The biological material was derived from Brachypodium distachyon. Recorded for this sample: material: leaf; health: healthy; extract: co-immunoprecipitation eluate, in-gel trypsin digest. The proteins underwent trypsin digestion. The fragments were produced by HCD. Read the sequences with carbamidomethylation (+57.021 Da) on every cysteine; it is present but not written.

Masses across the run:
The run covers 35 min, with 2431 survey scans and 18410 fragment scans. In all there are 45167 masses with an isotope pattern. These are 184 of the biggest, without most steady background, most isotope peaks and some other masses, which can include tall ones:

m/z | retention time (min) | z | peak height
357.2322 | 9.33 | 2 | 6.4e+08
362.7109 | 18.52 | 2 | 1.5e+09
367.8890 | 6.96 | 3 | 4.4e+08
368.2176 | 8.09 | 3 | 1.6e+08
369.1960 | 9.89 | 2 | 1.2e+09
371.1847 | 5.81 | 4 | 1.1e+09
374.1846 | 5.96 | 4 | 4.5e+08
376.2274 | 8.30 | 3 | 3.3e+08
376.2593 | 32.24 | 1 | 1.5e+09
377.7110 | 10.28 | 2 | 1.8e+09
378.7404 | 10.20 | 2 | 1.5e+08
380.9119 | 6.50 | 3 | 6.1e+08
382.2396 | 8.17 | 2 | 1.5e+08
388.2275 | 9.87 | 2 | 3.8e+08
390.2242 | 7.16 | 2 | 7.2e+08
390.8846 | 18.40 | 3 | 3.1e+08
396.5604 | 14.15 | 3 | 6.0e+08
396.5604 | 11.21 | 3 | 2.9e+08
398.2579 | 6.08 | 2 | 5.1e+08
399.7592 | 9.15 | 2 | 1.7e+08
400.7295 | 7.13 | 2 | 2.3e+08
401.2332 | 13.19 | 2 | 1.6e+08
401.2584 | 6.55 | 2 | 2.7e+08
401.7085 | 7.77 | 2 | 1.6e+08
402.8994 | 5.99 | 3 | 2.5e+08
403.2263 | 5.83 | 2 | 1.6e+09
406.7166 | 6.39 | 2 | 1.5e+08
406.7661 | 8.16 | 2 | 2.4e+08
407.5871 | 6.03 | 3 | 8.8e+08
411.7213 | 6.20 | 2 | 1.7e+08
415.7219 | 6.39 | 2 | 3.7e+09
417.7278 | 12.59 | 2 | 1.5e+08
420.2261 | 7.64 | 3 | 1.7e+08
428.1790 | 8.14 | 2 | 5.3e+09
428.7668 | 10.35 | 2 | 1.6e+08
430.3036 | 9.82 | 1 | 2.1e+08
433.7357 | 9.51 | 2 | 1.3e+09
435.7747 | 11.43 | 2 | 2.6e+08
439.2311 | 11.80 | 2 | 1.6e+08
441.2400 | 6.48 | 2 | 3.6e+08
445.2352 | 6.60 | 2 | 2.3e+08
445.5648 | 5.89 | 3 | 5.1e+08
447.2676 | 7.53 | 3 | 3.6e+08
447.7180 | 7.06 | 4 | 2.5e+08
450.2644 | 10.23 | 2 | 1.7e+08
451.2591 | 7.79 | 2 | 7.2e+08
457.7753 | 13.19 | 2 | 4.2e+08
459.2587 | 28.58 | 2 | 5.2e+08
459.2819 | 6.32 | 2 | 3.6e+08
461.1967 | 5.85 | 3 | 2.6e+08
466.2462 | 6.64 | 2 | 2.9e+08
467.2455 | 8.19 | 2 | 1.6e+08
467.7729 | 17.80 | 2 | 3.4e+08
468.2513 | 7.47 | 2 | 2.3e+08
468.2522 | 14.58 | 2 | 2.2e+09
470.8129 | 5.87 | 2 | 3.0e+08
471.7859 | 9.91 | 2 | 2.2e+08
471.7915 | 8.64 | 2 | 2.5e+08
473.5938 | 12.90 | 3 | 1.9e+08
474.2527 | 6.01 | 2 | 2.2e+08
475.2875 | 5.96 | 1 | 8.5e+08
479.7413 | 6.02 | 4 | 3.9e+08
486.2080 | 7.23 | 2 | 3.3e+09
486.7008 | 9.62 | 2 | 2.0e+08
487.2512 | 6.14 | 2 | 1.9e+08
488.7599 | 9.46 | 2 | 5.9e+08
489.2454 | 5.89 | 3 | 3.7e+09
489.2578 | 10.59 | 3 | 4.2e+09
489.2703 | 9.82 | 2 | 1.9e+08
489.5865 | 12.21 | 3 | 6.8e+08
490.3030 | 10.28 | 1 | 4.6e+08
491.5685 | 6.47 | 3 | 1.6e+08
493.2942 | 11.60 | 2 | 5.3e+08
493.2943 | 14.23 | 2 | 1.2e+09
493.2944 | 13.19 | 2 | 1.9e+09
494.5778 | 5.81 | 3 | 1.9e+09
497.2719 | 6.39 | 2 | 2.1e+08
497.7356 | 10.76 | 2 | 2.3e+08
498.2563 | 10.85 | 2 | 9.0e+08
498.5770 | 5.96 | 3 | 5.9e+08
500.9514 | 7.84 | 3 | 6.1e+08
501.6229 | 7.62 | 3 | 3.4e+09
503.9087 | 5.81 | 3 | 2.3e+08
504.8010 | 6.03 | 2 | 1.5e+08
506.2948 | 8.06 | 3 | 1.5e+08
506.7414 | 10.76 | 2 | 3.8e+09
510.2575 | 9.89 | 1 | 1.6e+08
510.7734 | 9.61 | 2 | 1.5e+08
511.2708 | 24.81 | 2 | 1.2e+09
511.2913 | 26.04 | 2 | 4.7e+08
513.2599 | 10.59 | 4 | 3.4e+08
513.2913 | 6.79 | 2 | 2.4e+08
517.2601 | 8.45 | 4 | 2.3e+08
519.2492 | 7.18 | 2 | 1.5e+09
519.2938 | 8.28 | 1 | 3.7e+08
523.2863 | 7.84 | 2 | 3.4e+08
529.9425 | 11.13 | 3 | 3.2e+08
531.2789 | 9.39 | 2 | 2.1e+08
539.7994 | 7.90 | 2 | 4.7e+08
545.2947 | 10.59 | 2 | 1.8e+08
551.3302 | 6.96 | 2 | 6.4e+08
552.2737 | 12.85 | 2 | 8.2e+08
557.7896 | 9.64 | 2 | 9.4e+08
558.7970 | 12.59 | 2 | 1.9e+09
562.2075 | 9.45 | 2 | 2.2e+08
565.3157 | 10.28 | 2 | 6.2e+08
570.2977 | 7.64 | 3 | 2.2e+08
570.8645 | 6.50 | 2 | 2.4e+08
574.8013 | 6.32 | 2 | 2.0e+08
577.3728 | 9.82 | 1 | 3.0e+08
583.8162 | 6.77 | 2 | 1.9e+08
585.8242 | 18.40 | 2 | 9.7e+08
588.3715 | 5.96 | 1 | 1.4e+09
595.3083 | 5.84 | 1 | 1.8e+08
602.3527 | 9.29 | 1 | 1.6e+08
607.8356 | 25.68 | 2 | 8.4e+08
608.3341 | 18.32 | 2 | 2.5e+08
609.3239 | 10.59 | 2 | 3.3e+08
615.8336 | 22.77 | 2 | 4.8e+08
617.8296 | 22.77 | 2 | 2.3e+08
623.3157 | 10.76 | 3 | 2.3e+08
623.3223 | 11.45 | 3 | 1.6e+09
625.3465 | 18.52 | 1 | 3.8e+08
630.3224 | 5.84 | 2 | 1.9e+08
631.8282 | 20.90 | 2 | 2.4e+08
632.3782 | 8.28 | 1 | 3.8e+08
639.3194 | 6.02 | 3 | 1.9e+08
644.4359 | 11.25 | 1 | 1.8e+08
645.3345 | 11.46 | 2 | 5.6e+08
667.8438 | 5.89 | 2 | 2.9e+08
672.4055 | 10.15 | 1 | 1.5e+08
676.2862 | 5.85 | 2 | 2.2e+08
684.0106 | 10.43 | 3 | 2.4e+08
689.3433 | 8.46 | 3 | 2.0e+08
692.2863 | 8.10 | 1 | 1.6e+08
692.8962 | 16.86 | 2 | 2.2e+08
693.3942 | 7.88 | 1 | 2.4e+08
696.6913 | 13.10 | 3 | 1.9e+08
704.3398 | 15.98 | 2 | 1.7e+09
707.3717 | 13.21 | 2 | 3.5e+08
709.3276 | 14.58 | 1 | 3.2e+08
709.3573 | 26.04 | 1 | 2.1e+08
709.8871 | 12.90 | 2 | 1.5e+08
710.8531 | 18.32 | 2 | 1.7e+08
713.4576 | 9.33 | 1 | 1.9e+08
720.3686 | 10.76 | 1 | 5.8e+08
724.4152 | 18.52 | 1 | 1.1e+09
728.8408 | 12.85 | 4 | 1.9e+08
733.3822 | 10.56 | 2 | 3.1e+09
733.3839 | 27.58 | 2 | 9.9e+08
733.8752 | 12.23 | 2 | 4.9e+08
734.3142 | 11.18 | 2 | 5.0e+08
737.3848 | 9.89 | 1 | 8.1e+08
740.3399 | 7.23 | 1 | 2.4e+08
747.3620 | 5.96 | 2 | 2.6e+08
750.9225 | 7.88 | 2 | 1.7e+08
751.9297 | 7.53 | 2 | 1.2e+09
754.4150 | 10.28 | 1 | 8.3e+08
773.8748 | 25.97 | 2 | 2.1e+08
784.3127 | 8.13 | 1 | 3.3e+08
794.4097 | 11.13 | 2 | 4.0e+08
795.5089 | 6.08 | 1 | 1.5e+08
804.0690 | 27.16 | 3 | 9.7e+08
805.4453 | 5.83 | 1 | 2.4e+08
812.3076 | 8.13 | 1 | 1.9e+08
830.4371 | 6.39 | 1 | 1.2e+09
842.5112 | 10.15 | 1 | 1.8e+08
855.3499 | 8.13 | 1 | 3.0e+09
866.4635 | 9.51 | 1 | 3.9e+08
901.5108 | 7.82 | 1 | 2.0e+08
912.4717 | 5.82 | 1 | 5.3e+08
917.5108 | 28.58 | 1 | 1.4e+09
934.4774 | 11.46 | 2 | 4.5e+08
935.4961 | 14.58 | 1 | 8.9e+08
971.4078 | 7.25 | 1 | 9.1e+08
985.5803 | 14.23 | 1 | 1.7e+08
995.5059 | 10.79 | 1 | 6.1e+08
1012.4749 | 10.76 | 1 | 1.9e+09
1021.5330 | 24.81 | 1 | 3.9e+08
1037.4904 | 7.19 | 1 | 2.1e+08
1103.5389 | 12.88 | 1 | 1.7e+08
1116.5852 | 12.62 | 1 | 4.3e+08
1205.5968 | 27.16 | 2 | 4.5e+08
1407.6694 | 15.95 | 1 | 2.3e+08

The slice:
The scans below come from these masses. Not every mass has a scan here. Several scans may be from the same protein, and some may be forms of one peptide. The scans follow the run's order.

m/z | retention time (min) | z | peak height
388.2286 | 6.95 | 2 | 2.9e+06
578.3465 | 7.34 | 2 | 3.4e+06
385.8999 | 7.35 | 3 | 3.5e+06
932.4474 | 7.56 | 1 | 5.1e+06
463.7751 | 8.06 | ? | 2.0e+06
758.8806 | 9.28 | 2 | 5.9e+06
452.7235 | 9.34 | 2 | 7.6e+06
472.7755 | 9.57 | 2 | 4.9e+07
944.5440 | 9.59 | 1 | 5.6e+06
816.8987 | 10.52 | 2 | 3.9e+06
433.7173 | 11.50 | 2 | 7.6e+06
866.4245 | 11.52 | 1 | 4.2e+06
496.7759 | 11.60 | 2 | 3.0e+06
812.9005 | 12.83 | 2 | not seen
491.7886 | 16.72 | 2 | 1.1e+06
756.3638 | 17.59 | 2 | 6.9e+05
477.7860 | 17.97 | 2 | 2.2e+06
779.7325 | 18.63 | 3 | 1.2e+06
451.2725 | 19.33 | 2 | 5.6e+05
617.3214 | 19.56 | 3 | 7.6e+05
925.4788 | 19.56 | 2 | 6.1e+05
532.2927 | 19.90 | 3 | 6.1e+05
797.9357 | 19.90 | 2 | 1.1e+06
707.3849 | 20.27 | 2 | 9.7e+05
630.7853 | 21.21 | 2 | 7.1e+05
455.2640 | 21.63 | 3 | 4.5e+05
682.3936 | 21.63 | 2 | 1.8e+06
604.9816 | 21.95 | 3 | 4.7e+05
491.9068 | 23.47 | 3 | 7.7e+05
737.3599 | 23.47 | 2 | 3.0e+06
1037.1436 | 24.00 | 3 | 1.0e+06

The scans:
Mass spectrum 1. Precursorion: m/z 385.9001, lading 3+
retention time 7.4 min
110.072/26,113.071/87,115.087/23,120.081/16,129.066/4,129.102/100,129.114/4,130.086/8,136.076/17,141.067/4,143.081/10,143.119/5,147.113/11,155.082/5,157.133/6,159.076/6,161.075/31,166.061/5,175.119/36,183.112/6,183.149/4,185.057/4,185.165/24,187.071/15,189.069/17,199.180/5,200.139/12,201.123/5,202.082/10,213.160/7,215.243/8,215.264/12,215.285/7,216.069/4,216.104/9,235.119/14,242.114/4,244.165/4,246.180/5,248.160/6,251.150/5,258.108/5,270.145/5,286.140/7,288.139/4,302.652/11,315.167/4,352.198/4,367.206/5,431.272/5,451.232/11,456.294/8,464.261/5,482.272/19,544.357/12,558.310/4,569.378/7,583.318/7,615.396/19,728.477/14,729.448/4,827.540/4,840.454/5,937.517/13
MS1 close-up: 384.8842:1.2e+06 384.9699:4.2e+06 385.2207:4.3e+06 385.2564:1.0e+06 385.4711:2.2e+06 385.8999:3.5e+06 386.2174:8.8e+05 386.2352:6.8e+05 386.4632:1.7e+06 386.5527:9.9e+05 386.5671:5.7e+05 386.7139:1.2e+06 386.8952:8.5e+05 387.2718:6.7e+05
Ranking:
1. AAGEVLALQKR [0.99]
Protein: Glucose-6-phosphate isomerase (LOC100828035, I1IQV5)
Annotated peaks:
a2 115.087
Imm-R 129.114
b2 143.081
y1 175.119
y3 431.272
y4 544.357
y5 615.396
y6 728.477
y7 827.540

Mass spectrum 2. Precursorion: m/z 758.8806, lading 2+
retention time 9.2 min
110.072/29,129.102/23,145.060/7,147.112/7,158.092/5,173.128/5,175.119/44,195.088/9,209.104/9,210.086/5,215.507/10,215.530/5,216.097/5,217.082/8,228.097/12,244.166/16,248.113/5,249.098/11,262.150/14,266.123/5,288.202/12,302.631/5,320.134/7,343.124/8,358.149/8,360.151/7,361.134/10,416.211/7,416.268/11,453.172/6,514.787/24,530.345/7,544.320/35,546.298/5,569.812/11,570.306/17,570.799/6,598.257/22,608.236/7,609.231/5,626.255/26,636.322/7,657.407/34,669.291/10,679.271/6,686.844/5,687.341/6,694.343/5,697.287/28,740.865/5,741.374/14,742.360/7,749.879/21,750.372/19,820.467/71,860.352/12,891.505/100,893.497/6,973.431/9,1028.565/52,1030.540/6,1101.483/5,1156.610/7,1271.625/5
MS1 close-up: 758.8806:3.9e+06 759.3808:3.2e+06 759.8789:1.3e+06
Ranking:
1. GSTDQHAYIQQLR [0.99]
Protein: Glucose-6-phosphate isomerase (LOC100828035, I1IQV5)
Annotated peaks:
Imm-H 110.072
b2 145.060
y1-NH3 158.092
y1 175.119
int(HA) 209.104
int(TD) 217.082
b3-H2O 228.097
int(QH) 266.123
y2 288.202
b4-H2O 343.124
b4 361.134
y3 416.268
y8 2+ 514.787
y4 544.320
y9-NH3 2+ 570.306
a6 598.257
b6-H2O 608.236
b6-NH3 609.231
b6 626.255
y10 2+ 636.322
y5 657.407
a7 669.291
b7-H2O 679.271
y11 2+ 686.844
y11 2+ M+1 687.341
b7 697.287
p-H2O 2+ 749.879
p-NH3 2+ 750.372
y6 820.467
b8 860.352
y7 891.505
b9 973.431
y8 1028.565
b10 1101.483
y9 1156.610
y10 1271.625

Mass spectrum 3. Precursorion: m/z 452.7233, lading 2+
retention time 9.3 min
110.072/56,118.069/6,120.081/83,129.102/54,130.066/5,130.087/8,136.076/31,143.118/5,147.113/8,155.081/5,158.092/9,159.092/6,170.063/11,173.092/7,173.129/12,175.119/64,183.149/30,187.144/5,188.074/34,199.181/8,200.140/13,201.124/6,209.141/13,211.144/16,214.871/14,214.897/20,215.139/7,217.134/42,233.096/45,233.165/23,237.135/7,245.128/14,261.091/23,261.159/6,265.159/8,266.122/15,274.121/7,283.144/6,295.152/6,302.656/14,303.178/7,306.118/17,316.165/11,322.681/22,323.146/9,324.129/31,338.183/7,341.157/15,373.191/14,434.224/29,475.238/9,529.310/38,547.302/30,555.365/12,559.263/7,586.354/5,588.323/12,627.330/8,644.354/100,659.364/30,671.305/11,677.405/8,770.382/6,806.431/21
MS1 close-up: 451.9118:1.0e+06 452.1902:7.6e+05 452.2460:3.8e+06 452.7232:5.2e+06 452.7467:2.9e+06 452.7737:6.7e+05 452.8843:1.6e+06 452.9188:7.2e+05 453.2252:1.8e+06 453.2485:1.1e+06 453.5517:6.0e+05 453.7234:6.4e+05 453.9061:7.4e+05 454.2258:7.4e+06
Ranking:
1. MEPLMQR [0.85]
Protein: Glucose-6-phosphate isomerase (LOC100828035, I1IQV5)
Annotated peaks:
y1-NH3 158.092
y1 175.119
a2 233.096
b2 261.091
y2 303.178
y5 2+ 322.681
int(LMQ) 373.191
y4 547.302
y5-NH3 627.330
y5 644.354

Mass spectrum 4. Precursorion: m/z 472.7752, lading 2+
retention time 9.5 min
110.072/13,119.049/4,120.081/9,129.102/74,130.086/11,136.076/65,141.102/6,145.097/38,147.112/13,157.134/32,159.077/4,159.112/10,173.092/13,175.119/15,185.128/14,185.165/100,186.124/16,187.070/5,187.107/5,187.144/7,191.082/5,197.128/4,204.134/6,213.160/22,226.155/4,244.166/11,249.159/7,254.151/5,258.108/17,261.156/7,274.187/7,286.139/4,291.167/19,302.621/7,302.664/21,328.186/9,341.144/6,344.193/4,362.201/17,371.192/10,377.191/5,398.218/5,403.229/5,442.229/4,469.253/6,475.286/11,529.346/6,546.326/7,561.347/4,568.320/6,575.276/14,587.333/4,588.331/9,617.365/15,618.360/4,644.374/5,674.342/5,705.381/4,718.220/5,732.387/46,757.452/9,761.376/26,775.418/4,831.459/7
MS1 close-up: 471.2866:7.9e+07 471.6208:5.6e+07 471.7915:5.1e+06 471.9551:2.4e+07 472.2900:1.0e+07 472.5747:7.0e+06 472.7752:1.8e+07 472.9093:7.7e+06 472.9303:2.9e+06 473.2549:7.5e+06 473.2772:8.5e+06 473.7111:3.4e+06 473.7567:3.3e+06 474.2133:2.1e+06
Ranking:
1. LVDAALASGK [0.99]
Protein: phosphoglycerate mutase (2,3-diphosphoglycerate-independent) (LOC100835392, I1HST7)
Annotated peaks:
y1-H2O 129.102
y1-NH3 130.086
y1 147.112
a2 185.165
y2-H2O 186.124
y2-NH3 187.107
y2 204.134
b2 213.160
int(DAA) 258.108
int(VDA) 286.139
y3 291.167
b3 328.186
y4-H2O 344.193
y4 362.201
int(DAAL) 371.192
y5 475.286
y6 546.326
y7 617.365
y8 732.387
y9 831.459
Likely co-fragmented peptide: TALYDFHVAHGGK, 3+, precursor 472.58. Ions: b2 173.092, y3 261.156, y5 469.253, y6 568.320, y7 705.381

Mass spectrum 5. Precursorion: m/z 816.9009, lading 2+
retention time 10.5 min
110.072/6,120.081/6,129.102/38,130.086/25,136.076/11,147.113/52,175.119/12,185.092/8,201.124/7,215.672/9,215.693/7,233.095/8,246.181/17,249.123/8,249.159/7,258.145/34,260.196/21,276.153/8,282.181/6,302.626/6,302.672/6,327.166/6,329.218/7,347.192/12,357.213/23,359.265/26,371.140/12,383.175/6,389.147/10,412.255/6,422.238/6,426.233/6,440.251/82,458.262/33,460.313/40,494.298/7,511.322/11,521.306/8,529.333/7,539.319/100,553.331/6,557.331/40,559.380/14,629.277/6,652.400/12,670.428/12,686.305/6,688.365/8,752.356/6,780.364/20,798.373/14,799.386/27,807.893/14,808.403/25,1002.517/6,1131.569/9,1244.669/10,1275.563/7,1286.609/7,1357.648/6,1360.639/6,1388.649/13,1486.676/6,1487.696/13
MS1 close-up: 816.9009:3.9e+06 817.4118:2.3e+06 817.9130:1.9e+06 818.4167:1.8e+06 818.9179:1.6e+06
Ranking:
1. EMQLEQERIEAEK [0.99]
Protein: Large ribosomal subunit protein bL9c (LOC100845905, I1IE72)
Annotated peaks:
y1-H2O 129.102
y1-NH3 130.086
y1 147.113
a2 233.095
y2-H2O 258.145
y2 276.153
y3 347.192
b3-H2O 371.140
b3 389.147
p-H2O 2+ 807.893
y8 1002.517
y9 1131.569
y10 1244.669
b10 1286.609
b11 1357.648
b12 1486.676

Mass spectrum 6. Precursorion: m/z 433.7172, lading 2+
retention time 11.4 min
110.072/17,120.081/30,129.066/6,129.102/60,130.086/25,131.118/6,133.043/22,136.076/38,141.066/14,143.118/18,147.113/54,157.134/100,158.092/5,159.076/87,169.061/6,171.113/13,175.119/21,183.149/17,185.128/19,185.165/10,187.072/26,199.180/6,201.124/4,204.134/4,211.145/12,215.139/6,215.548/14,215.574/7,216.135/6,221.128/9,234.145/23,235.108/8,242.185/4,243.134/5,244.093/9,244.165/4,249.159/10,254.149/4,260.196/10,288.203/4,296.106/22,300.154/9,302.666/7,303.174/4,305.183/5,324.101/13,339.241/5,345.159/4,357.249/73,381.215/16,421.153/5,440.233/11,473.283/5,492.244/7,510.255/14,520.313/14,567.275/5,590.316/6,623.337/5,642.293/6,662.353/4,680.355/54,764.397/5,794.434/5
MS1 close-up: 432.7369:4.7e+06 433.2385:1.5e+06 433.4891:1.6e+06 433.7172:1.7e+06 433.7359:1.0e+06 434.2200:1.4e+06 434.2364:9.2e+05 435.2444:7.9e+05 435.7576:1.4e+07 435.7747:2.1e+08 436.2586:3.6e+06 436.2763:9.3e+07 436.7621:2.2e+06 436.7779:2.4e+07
Ranking:
1. DAGLEFSK [0.95]
Protein: Glucose-6-phosphate isomerase (LOC100828035, I1IQV5)
Annotated peaks:
Imm-F 120.081
y1-H2O 129.102
y1-NH3 130.086
y1 147.113
a2 159.076
b2-H2O 169.061
b2 187.072
y2-H2O 216.135
y2 234.145
b3 244.093
int(GLE) 300.154
y3 381.215
y4-H2O 492.244
y4 510.255
y5 623.337
y6-H2O 662.353
y6 680.355

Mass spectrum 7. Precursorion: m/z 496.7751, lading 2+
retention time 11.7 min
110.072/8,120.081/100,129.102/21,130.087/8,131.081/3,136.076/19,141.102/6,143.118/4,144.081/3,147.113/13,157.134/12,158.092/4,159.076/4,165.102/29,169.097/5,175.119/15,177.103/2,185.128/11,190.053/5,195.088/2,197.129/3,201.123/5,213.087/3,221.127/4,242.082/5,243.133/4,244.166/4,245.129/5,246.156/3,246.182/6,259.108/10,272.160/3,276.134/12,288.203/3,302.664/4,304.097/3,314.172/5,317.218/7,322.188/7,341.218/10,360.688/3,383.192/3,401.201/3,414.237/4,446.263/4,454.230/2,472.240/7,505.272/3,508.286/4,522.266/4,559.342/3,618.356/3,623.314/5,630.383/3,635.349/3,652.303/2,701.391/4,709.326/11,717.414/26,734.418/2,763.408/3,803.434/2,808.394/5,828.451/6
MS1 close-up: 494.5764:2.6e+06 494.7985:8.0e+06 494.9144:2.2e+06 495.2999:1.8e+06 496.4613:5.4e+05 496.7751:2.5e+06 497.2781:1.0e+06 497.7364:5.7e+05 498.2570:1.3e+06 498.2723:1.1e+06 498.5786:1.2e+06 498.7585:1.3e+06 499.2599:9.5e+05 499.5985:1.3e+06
Ranking:
1. FQSALEAVK [0.99]
Protein: phosphoglycerate mutase (2,3-diphosphoglycerate-independent) (LOC100835392, I1HST7)
Annotated peaks:
Imm-F 120.081
y1-H2O 129.102
y1-NH3 130.087
int(SA-CO) 131.081
y1 147.113
int(AL-CO) 157.134
int(SA) 159.076
int(AL) 185.128
int(LE) 243.133
y2 246.182
b2-NH3 259.108
int(SAL) 272.160
b2 276.134
int(ALE) 314.172
y3 317.218
int(SALE) 401.201
y8-H2O 2+ 414.237
y4 446.263
y5 559.342
y6 630.383
y7 717.414
y8-NH3 828.451

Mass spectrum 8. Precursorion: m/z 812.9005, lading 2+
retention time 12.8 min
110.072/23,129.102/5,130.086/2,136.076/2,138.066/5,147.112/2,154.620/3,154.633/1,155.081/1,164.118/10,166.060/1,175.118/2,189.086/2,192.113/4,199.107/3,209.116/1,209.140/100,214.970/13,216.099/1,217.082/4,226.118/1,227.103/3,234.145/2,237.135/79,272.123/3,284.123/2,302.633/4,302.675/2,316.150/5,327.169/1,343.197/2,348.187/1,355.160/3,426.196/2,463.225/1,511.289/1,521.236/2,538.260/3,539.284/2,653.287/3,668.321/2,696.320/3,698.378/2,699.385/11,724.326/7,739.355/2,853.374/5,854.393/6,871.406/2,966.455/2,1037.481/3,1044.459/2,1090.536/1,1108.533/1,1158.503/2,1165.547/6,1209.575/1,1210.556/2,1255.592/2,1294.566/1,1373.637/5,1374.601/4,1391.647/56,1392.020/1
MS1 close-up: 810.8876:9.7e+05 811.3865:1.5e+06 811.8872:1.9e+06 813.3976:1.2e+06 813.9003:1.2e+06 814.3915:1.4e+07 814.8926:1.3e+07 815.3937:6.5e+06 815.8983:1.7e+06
Ranking: no confident match

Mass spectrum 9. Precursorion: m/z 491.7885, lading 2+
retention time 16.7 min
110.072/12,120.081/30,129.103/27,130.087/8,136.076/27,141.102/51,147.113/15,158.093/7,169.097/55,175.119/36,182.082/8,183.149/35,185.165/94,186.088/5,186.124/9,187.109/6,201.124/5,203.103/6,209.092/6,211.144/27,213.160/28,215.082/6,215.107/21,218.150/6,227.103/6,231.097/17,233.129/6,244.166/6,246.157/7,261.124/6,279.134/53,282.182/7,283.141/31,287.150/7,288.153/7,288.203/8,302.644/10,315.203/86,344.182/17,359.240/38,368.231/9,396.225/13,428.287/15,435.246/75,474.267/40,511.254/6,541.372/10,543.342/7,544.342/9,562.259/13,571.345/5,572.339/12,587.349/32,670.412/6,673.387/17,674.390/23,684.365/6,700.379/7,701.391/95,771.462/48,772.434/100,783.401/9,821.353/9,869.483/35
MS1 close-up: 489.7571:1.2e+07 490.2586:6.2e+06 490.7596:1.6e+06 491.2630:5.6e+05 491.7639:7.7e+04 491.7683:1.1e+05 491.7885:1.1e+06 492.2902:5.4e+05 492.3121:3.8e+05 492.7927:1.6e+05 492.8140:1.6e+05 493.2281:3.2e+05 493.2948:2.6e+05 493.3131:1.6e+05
Ranking:
1. LPANIDLAR [0.99]
Protein: DUF7148 domain-containing protein (LOC100843546, I1HTM9)
Annotated peaks:
y1-NH3 158.093
y1 175.119
a2 183.149
b2 211.144
y2 246.157
b3 282.182
int(PAN) 283.141
y3 359.240
a4 368.231
b4 396.225
y8 2+ 435.246
y4 474.267
int(PANID) 511.254
y5 587.349
y6-NH3 684.365
y6 701.391
y7 772.434
y8 869.483
Likely co-fragmented peptide: IVTEILPAK, 2+, precursor 492.31. Ions: y1 147.113, b2 213.160, y2 218.150, y3 315.203, y4 428.287, y5 541.372, y6 670.412, y7 771.462

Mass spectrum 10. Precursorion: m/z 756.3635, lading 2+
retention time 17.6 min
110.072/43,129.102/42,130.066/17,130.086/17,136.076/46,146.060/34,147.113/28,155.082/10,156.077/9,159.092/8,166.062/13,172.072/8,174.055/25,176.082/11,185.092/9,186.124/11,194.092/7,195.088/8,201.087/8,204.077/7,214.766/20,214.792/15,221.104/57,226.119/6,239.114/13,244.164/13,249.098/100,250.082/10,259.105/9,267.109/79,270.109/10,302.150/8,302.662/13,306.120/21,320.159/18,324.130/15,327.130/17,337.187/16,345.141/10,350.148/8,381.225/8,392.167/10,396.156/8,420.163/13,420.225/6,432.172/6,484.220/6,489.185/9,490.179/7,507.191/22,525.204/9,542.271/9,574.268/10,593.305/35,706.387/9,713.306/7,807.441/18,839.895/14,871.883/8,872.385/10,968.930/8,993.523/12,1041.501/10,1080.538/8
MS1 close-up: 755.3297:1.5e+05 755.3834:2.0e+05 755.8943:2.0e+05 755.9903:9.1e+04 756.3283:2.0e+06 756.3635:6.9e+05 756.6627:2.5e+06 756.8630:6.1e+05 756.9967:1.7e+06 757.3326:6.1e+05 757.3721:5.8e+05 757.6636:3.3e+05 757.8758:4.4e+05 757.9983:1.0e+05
Ranking:
1. [+42.0106]-ASSGSSWTLPDHPK [0.99]
Protein: phosphoglycerate mutase (2,3-diphosphoglycerate-independent) (LOC100835392, I1HST7)
Annotated peaks:
Imm-H 110.072
y1-H2O 129.102
y1-NH3 130.086
y1 147.113
Imm-W 159.092
b2 201.087
y2 244.164
b3-H2O 270.109
b4-H2O 327.130
b4 345.141
int(PDH) 350.148
y3 381.225
b5 432.172
y5 593.305
y6 706.387
y7 807.441
y8 993.523
y9 1080.538

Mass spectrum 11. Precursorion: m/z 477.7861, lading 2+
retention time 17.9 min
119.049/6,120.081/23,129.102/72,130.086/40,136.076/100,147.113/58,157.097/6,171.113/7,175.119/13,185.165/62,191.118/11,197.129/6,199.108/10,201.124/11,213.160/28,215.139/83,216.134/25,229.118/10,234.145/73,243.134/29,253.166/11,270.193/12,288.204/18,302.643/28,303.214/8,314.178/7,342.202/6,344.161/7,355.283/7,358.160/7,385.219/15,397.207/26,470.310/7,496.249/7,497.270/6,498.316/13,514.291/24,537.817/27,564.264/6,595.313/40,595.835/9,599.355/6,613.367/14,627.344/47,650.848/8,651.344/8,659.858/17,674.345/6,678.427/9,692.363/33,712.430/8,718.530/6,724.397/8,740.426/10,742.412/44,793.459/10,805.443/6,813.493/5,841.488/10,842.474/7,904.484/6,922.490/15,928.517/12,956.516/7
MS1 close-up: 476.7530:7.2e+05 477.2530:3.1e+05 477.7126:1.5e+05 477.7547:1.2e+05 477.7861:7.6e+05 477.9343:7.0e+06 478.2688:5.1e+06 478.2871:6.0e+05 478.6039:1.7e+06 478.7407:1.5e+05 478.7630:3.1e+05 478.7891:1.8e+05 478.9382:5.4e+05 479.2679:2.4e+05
Ranking:
1. LVEVPEIR [0.99]
Protein: Large ribosomal subunit protein bL9c (LOC100845905, I1IE72)
Annotated peaks:
y1 175.119
a2 185.165
b2 213.160
y2-H2O 270.193
y2 288.204
b3 342.202
y4-NH3 497.270
y4 514.291
y5 613.367
y6-H2O 724.397
y6 742.412
y7 841.488
Likely co-fragmented peptide: LEDLRIPPTYSK, 3+, precursor 477.93. Ions: y1 147.113, y2 234.145, b2 243.134, b3 358.160, y3 397.207, y5 595.313, b5 627.344, y6 692.363, b6 740.426, y7 805.443

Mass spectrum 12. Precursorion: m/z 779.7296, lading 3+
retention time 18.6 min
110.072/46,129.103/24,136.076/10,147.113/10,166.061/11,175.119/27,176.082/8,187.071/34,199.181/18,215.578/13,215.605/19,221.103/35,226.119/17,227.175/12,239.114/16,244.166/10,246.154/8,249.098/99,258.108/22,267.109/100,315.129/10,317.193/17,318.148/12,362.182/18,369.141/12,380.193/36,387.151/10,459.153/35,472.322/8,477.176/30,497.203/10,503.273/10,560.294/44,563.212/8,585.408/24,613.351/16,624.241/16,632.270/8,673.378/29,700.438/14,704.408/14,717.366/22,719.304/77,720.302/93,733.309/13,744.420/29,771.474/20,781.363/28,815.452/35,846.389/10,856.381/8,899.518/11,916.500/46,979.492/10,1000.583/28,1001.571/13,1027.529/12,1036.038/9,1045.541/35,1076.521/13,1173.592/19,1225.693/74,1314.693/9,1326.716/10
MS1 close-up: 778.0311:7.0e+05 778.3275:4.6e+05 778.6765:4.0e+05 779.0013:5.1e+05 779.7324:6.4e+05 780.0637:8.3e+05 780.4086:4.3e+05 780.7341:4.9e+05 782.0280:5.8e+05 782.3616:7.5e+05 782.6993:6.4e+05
Ranking:
1. EHLTETYHTPQTQADIALLR [0.90]
Protein: Acireductone synthase (BRADI_2g03713v3, A0A0Q3FX52)
Annotated peaks:
Imm-H 110.072
Imm-Y 136.076
y1 175.119
a2 239.114
b2-H2O 249.098
b2 267.109
int(QAD) 315.129
b3-H2O 362.182
b3 380.193
y4 472.322
y5 585.408
y11 2+ 613.351
y6 700.438
y7 771.474
b7-H2O 856.381
y8 899.518
y17 2+ 979.492
y9 1000.583
y18-NH3 2+ 1027.529
y18 2+ 1036.038
y11 1225.693
y12 1326.716

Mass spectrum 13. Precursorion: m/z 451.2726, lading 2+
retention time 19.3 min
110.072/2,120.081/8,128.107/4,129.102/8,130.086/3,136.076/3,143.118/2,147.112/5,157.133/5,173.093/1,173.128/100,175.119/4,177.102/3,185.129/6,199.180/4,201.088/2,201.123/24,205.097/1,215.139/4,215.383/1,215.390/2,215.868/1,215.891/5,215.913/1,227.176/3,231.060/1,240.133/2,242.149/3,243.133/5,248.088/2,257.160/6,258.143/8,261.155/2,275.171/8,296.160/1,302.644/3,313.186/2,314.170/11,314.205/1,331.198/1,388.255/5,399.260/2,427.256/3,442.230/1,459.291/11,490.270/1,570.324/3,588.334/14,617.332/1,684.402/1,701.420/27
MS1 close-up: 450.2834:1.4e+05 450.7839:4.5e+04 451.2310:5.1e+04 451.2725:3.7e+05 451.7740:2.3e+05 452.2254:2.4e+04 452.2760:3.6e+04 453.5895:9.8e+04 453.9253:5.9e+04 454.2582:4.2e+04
Ranking:
1. SLLEALQK [0.99]
Protein: DUF7148 domain-containing protein (LOC100843546, I1HTM9)
Annotated peaks:
y1-H2O 129.102
y1-NH3 130.086
y1 147.112
int(AL-CO) 157.133
int(EA-CO) 173.093
a2 173.128
int(AL) 185.129
int(LL-CO) 199.180
int(EA) 201.088
b2 201.123
int(LE-CO) 215.139
int(LL) 227.176
int(LQ) 242.149
int(LE) 243.133
y2-H2O 257.160
y2-NH3 258.143
y2 275.171
int(LEA-H2O) 296.160
int(ALQ) 313.186
int(LEA) 314.170
b3 314.205
y3 388.255
int(LLEA) 427.256
int(EALQ) 442.230
y4 459.291
y5-H2O 570.324
y5 588.334
y6 701.420

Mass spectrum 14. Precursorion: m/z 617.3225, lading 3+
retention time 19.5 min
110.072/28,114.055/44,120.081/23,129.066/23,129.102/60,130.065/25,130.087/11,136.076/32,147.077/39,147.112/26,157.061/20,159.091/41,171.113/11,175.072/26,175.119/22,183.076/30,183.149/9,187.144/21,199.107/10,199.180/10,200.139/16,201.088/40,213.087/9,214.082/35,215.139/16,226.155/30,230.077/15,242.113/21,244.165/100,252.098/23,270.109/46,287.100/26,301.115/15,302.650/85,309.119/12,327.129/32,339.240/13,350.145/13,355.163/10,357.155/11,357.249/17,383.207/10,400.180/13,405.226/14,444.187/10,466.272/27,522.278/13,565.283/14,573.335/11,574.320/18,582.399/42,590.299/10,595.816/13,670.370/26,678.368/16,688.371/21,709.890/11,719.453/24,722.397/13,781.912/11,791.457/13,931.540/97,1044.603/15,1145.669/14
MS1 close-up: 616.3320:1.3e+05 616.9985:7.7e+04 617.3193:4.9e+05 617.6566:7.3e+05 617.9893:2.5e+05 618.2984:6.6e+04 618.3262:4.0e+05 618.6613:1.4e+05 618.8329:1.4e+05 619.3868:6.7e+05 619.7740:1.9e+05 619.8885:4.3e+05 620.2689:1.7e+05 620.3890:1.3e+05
Compared with scan 10, this peptide measures about 338.23 Da heavier. The peaks in common include that scan's b2, y1 and y2. Shifted by that mass: that scan's y3 to 719.453 (y6 here), y5 to 931.540 (y8 here), y6 to 1044.603 (y9 here), y7 to 1145.669 (y10 here).
Ranking:
1. [+42.0106]-ASSGSSWTLPDHPKLPK [0.99]
Protein: phosphoglycerate mutase (2,3-diphosphoglycerate-independent) (LOC100835392, I1HST7)
Annotated peaks:
Imm-H 110.072
b1 114.055
y1-H2O 129.102
y1-NH3 130.087
int(SS-CO) 147.077
y1 147.112
int(SS-H2O) 157.061
Imm-W 159.091
int(SS) 175.072
b2-H2O 183.076
int(TL-CO) 187.144
b2 201.088
int(PD) 213.087
int(TL) 215.139
y2-H2O 226.155
y2 244.165
b3-H2O 270.109
b4-H2O 327.129
y3-H2O 339.240
int(PDH) 350.145
y3 357.249
y8 2+ 466.272
y10 2+ 573.335
y5 582.399
y12 2+ 709.890
y6 719.453
y14 2+ 781.912
y8 931.540
y9 1044.603
y10 1145.669

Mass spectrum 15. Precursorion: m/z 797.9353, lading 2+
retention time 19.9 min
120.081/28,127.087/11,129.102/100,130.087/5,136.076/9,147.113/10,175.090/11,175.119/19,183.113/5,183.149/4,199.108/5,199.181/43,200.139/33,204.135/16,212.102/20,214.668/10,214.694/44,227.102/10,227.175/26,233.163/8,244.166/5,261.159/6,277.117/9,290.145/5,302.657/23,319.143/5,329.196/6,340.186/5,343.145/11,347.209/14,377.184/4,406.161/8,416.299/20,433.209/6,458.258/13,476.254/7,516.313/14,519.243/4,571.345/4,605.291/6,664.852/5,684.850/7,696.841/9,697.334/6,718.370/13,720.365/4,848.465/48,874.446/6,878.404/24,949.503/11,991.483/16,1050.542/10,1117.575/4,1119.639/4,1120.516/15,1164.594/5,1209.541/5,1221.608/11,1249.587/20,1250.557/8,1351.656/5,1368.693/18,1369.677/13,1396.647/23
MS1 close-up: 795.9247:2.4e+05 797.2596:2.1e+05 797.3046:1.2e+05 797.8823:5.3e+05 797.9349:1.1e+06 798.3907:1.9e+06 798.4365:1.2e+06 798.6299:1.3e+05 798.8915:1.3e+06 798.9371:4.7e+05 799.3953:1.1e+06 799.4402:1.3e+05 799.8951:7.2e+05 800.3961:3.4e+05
Ranking:
1. LIFGNTTPYGDLRK [0.99]
Protein: Acireductone synthase (BRADI_2g03713v3, A0A0Q3FX52)
Annotated peaks:
Imm-F 120.081
y1-H2O 129.102
y1-NH3 130.087
Imm-Y 136.076
y1 147.113
a2 199.181
b2 227.175
int(FGN) 319.143
y3 416.299
y12 2+ 684.850
y7 848.465
y8 949.503
y10 1164.594
y11 1221.608
y12-NH3 1351.656
y12 1368.693
Likely co-fragmented peptide: AKFEELCSDLIDR, 2+, precursor 798.40. Ions: y1 175.119, b2 200.139, y2 290.145, b3 347.209, b4 476.254, y4 516.313, b5 605.291, y6 718.370, b7 878.404, y8 991.483, y11 1396.647

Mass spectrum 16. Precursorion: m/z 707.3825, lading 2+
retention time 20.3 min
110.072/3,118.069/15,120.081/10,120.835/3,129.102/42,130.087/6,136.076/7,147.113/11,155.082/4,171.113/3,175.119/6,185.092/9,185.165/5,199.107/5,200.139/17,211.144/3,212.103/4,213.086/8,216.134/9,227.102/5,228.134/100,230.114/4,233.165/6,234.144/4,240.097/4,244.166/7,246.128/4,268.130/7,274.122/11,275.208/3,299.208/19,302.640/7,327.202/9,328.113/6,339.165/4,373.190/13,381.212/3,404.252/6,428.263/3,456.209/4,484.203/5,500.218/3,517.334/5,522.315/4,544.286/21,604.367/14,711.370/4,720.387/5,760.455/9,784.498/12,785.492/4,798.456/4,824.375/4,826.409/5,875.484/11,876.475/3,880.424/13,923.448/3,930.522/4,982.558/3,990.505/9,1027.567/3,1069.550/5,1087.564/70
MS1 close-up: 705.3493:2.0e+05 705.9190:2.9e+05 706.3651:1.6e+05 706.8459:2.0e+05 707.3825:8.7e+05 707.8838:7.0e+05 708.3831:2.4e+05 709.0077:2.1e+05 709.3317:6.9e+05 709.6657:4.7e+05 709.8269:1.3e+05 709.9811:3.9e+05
Ranking:
1. GGIVPDDGVSLGTVK [0.99]
Protein: DUF7148 domain-containing protein (LOC100843546, I1HTM9)
Annotated peaks:
y1-H2O 129.102
y1-NH3 130.087
y1 147.113
int(GI) 171.113
int(PD-CO) 185.092
a3 200.139
int(PD) 213.086
b3 228.134
a4 299.208
b4 327.202
int(PDD) 328.113
y4 404.252
int(PDDGV) 484.203
y5 517.334
y11 2+ 544.286
y6 604.367
y8 760.455
y9 875.484
y10 990.505
y11-H2O 1069.550
y11 1087.564

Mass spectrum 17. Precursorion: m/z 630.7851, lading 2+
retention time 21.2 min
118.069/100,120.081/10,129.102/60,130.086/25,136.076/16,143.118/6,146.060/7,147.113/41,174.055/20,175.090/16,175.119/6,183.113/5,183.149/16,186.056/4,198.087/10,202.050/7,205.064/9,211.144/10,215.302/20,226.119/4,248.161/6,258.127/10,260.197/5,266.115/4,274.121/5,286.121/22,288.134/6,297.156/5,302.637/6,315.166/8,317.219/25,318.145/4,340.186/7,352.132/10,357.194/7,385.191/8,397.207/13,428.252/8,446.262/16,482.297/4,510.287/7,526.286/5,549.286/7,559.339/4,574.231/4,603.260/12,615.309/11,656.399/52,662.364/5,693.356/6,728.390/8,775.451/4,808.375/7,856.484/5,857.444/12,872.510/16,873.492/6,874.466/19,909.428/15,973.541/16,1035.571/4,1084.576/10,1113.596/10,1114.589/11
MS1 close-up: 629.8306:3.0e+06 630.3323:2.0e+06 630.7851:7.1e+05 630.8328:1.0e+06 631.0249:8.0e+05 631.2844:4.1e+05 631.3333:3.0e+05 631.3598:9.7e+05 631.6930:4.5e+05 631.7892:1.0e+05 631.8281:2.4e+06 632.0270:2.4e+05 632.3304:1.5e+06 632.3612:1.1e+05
Ranking:
1. M[+15.9949]GFTDEFLER [0.90]
Protein: Glucose-6-phosphate isomerase (LOC100828035, I1IQV5)
Annotated peaks:
Imm-F 120.081
y1 175.119
b2 205.064
b3-CH4SO 288.134
b3 352.132
y5 693.356
y6 808.375
y7 909.428

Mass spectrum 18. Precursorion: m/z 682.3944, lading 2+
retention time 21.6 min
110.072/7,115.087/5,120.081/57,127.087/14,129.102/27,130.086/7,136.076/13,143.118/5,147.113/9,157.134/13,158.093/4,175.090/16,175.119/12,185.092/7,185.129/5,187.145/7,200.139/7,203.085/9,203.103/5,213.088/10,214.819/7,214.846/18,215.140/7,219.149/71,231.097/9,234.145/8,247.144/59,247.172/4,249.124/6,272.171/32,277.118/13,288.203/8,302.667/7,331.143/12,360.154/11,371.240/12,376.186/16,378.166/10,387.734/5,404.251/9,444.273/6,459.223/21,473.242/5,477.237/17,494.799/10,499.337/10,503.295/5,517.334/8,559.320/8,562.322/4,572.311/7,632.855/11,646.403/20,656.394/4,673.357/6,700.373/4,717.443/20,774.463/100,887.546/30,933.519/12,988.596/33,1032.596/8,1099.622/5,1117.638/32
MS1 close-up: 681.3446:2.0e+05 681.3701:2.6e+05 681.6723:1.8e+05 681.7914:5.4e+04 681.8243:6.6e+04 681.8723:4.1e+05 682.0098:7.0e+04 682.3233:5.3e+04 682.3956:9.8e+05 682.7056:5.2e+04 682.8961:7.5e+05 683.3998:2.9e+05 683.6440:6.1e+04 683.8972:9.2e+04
Ranking:
1. VFETIGAFKVPR [0.99]
Protein: Large ribosomal subunit protein bL9c (LOC100845905, I1IE72)
Annotated peaks:
Imm-F 120.081
y1-NH3 158.093
y1 175.119
int(TI-CO) 187.145
int(ET-CO) 203.103
int(ET-H2O) 213.088
int(TI) 215.140
a2 219.149
int(ET) 231.097
b2 247.144
int(FE-CO) 249.124
y2 272.171
int(FE) 277.118
int(FET-H2O) 360.154
y3 371.240
b3 376.186
int(FET) 378.166
y7 2+ 387.734
y8 2+ 444.273
b4-H2O 459.223
b4 477.237
y9 2+ 494.799
y4 499.337
y10 2+ 559.320
b5-H2O 572.311
y11 2+ 632.855
y5 646.403
b7-H2O 700.373
y6 717.443
y7 774.463
y8 887.546
y9 988.596
y10-H2O 1099.622
y10 1117.638
Likely co-fragmented peptide: AMQVDTTVLGLSK, 2+, precursor 681.87. Ions: y1 147.113, b2 203.085, y2 234.145, b3 331.143, y4 404.251, y5 517.334, y9 933.519, y10 1032.596

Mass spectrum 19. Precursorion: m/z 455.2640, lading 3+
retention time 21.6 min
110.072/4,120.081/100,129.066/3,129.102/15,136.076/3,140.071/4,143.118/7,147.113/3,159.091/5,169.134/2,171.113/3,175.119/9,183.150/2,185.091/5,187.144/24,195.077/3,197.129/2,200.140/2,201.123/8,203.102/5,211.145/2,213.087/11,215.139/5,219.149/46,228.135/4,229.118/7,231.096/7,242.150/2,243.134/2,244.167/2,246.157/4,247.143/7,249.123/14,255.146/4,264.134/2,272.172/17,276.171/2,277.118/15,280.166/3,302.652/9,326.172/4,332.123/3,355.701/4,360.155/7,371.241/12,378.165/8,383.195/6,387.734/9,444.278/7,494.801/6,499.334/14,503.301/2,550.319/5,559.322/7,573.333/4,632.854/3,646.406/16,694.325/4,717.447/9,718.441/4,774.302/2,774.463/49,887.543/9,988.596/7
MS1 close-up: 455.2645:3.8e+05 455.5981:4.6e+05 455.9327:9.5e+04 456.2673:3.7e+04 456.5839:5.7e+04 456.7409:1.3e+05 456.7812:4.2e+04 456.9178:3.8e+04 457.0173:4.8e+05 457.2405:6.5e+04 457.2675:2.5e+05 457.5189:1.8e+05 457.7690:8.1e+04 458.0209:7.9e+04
Same neutral mass as scan 18, in a different charge state and at about the same time. Shared peaks include that scan's y7, y7 2+, y8, y8 2+, y9, y9 2+, y10 2+ and y11 2+.
Ranking:
1. VFETIGAFKVPR [0.99]
Protein: Large ribosomal subunit protein bL9c (LOC100845905, I1IE72)
Annotated peaks:
Imm-F 120.081
int(GA) 129.066
int(IG-CO) 143.118
int(VP-CO) 169.134
int(IG) 171.113
y1 175.119
int(TI-CO) 187.144
int(VP) 197.129
int(ET-CO) 203.102
int(ET-H2O) 213.087
int(TI) 215.139
a2 219.149
int(ET) 231.096
int(IGA) 242.150
b2 247.143
int(FE-CO) 249.123
y2-NH3 255.146
y2 272.172
int(FK) 276.171
int(FE) 277.118
int(FET-H2O) 360.155
y3 371.241
int(FET) 378.165
y7 2+ 387.734
y8 2+ 444.278
y9 2+ 494.801
y4 499.334
y10-H2O 2+ 550.319
y10 2+ 559.322
y11 2+ 632.854
y5 646.406
y6 717.447
y7 774.463
y8 887.543
y9 988.596

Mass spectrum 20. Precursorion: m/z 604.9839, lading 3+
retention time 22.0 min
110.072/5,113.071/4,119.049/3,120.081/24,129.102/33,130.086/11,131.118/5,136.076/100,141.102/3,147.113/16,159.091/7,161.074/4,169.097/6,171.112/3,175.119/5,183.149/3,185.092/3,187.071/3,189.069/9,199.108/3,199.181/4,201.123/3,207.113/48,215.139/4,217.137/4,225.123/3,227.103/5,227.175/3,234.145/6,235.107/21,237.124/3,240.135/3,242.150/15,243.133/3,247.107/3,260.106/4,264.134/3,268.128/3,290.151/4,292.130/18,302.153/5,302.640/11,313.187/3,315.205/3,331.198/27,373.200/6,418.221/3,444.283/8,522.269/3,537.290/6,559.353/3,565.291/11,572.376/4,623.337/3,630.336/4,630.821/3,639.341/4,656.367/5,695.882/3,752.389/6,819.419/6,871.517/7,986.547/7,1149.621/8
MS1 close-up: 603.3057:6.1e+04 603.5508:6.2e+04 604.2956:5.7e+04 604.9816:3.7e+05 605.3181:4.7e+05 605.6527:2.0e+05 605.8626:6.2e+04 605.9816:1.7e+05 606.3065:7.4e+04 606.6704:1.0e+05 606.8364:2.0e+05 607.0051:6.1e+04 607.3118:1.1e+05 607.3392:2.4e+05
Ranking:
1. YAGMLQYDGELKLPSK [0.90]
Protein: phosphoglycerate mutase (2,3-diphosphoglycerate-independent) (LOC100835392, I1HST7)
Annotated peaks:
y1-H2O 129.102
y1-NH3 130.086
Imm-Y 136.076
y1 147.113
int(GM-CO) 161.074
int(PS) 185.092
int(GE) 187.071
int(GM) 189.069
a2 207.113
int(EL-CO) 215.139
int(EL-H2O) 225.123
y2 234.145
b2 235.107
int(LQ) 242.150
int(EL) 243.133
int(AGM) 260.106
a3 264.134
b3 292.130
int(GML) 302.153
y3-H2O 313.187
y3 331.198
y4 444.283
y5 572.376
y11-H2O 2+ 630.336
y11-NH3 2+ 630.821
y11 2+ 639.341
y12 2+ 695.882
y13-H2O 2+ 752.389
y8 871.517
y9 986.547
y10 1149.621

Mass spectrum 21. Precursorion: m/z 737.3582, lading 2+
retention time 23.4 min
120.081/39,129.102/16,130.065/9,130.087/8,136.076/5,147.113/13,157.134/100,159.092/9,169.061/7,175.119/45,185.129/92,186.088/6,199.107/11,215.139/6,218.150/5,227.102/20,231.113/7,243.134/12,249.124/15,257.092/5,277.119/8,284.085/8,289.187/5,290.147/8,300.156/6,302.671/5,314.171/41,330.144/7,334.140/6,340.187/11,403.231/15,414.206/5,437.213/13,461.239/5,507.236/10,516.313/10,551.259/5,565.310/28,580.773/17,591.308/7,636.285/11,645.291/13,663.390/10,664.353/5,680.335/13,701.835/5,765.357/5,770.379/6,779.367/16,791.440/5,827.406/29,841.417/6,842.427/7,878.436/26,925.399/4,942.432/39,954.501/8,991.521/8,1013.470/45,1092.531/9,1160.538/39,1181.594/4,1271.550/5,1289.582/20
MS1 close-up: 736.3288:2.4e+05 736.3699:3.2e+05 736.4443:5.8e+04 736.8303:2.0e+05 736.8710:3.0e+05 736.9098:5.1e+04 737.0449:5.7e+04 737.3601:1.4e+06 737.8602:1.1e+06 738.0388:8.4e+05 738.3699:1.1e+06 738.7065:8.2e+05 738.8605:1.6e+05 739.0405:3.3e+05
Ranking:
1. ALEFADFDKFDR [0.99]
Protein: phosphoglycerate mutase (2,3-diphosphoglycerate-independent) (LOC100835392, I1HST7)
Annotated peaks:
Imm-F 120.081
a2 157.134
y1 175.119
b2 185.129
int(LE-CO) 215.139
int(LE) 243.134
int(EF-CO) 249.124
int(EF) 277.119
y2 290.147
b3 314.171
int(FAD) 334.140
y6 2+ 414.206
y3 437.213
b4 461.239
y8 2+ 507.236
y4 565.310
y9 2+ 580.773
y10-H2O 2+ 636.285
y10 2+ 645.291
y5 680.335
y11 2+ 701.835
y6 827.406
y7-NH3 925.399
y7 942.432
y8 1013.470
y9 1160.538
y10 1289.582

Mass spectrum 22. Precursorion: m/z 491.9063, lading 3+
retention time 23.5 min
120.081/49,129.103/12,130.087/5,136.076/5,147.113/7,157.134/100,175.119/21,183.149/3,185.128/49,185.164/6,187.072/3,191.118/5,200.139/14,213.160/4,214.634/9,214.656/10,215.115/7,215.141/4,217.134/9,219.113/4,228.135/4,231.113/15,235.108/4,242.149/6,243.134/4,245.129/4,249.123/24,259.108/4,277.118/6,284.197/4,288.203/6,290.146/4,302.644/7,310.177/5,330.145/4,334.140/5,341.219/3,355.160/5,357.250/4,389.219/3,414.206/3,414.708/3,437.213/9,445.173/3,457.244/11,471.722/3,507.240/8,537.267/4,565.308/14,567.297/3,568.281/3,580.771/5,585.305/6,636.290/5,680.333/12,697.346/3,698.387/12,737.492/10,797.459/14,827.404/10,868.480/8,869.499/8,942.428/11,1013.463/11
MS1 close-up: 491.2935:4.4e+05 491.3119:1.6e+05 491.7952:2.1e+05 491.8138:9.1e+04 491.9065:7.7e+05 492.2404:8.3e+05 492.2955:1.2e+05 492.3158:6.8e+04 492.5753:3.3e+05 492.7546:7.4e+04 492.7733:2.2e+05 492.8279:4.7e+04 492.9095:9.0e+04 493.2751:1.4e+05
Same neutral mass as scan 21, at another charge and at about the same time. Shared peaks include that scan's y4, y5, y6, y6 2+, y7, y8, y8 2+ and y9 2+.
Ranking:
1. ALEFADFDKFDR [0.99]
Protein: phosphoglycerate mutase (2,3-diphosphoglycerate-independent) (LOC100835392, I1HST7)
Annotated peaks:
Imm-F 120.081
a2 157.134
y1 175.119
b2 185.128
int(AD) 187.072
int(LE-CO) 215.141
y3 2+ 219.113
int(LE) 243.134
int(EF-CO) 249.123
int(EF-H2O) 259.108
int(EF) 277.118
y2 290.146
int(FAD) 334.140
y6 2+ 414.206
y6 2+ M+1 414.708
y3 437.213
y7 2+ 471.722
y8 2+ 507.240
y4 565.308
y9 2+ 580.771
y10-H2O 2+ 636.290
y5 680.333
y6 827.404
y7 942.428
y8 1013.463

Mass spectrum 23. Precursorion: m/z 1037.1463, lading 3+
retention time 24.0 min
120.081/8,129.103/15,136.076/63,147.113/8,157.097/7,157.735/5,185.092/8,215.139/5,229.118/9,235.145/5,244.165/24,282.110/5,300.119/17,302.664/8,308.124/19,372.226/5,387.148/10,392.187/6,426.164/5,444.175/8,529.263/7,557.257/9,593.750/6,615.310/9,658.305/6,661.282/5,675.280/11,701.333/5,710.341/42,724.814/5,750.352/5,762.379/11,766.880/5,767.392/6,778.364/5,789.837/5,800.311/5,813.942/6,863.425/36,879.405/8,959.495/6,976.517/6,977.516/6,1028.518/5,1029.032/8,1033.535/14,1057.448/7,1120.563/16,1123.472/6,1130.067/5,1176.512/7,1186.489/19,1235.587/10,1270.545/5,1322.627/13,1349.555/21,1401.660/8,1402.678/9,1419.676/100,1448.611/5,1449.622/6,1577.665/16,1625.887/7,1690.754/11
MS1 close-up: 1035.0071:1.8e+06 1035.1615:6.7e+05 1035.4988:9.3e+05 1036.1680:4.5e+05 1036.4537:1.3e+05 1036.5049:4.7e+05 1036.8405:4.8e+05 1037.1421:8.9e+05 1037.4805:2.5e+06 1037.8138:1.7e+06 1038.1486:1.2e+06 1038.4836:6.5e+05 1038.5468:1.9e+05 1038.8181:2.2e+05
Ranking:
1. SGYFDETKEEYVEIPSDSGITFNEQPK [0.99]
Protein: phosphoglycerate mutase (2,3-diphosphoglycerate-independent) (LOC100835392, I1HST7)
Annotated peaks:
Imm-F 120.081
y1-H2O 129.103
Imm-Y 136.076
y1 147.113
int(PS-CO) 157.097
int(PS) 185.092
int(IT) 215.139
int(VE) 229.118
y2 244.165
int(PSD-H2O) 282.110
int(PSD) 300.119
b3 308.124
y3 372.226
int(PSDS) 387.148
int(YFD) 426.164
int(PSDSG) 444.175
int(PSDSGI) 557.257
b10 2+ 593.750
y5 615.310
b11 2+ 675.280
y13-H2O 2+ 701.333
y13 2+ 710.341
b12 2+ 724.814
y6 762.379
y14 2+ 766.880
b7 800.311
y7 863.425
y8 976.517
y8 M+1 977.516
y9 1033.535
b9 1057.448
y10 1120.563
b10 1186.489
y11 1235.587
y12 1322.627
b11 1349.555
y24 2+ 1401.660
y13 1419.676
b12 1448.611
b12 M+1 1449.622
b13 1577.665
b14 1690.754

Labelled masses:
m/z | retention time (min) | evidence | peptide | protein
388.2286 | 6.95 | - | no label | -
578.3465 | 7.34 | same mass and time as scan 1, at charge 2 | AAGEVLALQKR | Glucose-6-phosphate isomerase (I1IQV5)
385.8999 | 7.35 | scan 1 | AAGEVLALQKR | Glucose-6-phosphate isomerase (I1IQV5)
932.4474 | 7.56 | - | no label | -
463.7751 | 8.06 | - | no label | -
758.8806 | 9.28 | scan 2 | GSTDQHAYIQQLR | Glucose-6-phosphate isomerase (I1IQV5)
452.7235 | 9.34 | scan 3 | MEPLMQR | Glucose-6-phosphate isomerase (I1IQV5)
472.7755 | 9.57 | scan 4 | LVDAALASGK | phosphoglycerate mutase (2,3-diphosphoglycerate-independent) (I1HST7)
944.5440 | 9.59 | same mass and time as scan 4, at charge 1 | LVDAALASGK | phosphoglycerate mutase (2,3-diphosphoglycerate-independent) (I1HST7)
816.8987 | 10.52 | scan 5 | EMQLEQERIEAEK | Large ribosomal subunit protein bL9c (I1IE72)
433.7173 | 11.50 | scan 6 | DAGLEFSK | Glucose-6-phosphate isomerase (I1IQV5)
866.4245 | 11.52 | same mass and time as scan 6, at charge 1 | DAGLEFSK | Glucose-6-phosphate isomerase (I1IQV5)
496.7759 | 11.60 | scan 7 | FQSALEAVK | phosphoglycerate mutase (2,3-diphosphoglycerate-independent) (I1HST7)
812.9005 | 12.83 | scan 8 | no label | -
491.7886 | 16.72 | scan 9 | LPANIDLAR | DUF7148 domain-containing protein (I1HTM9)
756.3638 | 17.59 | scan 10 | [+42.0106]-ASSGSSWTLPDHPK | phosphoglycerate mutase (2,3-diphosphoglycerate-independent) (I1HST7)
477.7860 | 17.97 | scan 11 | LVEVPEIR | Large ribosomal subunit protein bL9c (I1IE72)
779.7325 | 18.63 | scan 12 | EHLTETYHTPQTQADIALLR | Acireductone synthase (A0A0Q3FX52)
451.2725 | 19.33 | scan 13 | SLLEALQK | DUF7148 domain-containing protein (I1HTM9)
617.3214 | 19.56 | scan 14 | [+42.0106]-ASSGSSWTLPDHPKLPK | phosphoglycerate mutase (2,3-diphosphoglycerate-independent) (I1HST7)
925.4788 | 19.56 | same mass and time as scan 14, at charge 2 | [+42.0106]-ASSGSSWTLPDHPKLPK | phosphoglycerate mutase (2,3-diphosphoglycerate-independent) (I1HST7)
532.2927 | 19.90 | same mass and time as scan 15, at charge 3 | LIFGNTTPYGDLRK | Acireductone synthase (A0A0Q3FX52)
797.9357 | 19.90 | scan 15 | LIFGNTTPYGDLRK | Acireductone synthase (A0A0Q3FX52)
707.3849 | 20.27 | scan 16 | GGIVPDDGVSLGTVK | DUF7148 domain-containing protein (I1HTM9)
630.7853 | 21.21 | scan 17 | M[+15.9949]GFTDEFLER | Glucose-6-phosphate isomerase (I1IQV5)
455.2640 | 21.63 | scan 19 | VFETIGAFKVPR | Large ribosomal subunit protein bL9c (I1IE72)
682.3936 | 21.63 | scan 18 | VFETIGAFKVPR | Large ribosomal subunit protein bL9c (I1IE72)
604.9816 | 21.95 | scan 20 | YAGMLQYDGELKLPSK | phosphoglycerate mutase (2,3-diphosphoglycerate-independent) (I1HST7)
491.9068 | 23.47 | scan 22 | ALEFADFDKFDR | phosphoglycerate mutase (2,3-diphosphoglycerate-independent) (I1HST7)
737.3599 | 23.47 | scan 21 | ALEFADFDKFDR | phosphoglycerate mutase (2,3-diphosphoglycerate-independent) (I1HST7)
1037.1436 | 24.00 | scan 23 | SGYFDETKEEYVEIPSDSGITFNEQPK | phosphoglycerate mutase (2,3-diphosphoglycerate-independent) (I1HST7)

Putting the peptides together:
- Scans 1, 2, 3, 6 and 17: 5 peptides of Glucose-6-phosphate isomerase (LOC100828035, I1IQV5). These scans cover residues 109-125, 279-286, 428-440 and 540-550 of its 623 residues.
- Scans 4, 7, 10, 14, 20, 21, 22 and 23: 7 peptides of phosphoglycerate mutase (2,3-diphosphoglycerate-independent) (LOC100835392, I1HST7). These scans cover residues 2-18, 100-109, 237-245, 296-307, 315-330 and 374-400 of its 559 residues.
- Scans 5, 11, 18 and 19: 3 peptides of Large ribosomal subunit protein bL9c (LOC100845905, I1IE72). These scans cover residues 91-103, 116-127 and 160-167 of its 193 residues.
- Scans 9, 13 and 16: 3 peptides of DUF7148 domain-containing protein (LOC100843546, I1HTM9). These scans cover residues 67-90 and 178-185 of its 192 residues.
- Scans 12 and 15: 2 peptides of Acireductone synthase (BRADI_2g03713v3, A0A0Q3FX52). These scans cover residues 124-143 and 249-262 of its 344 residues.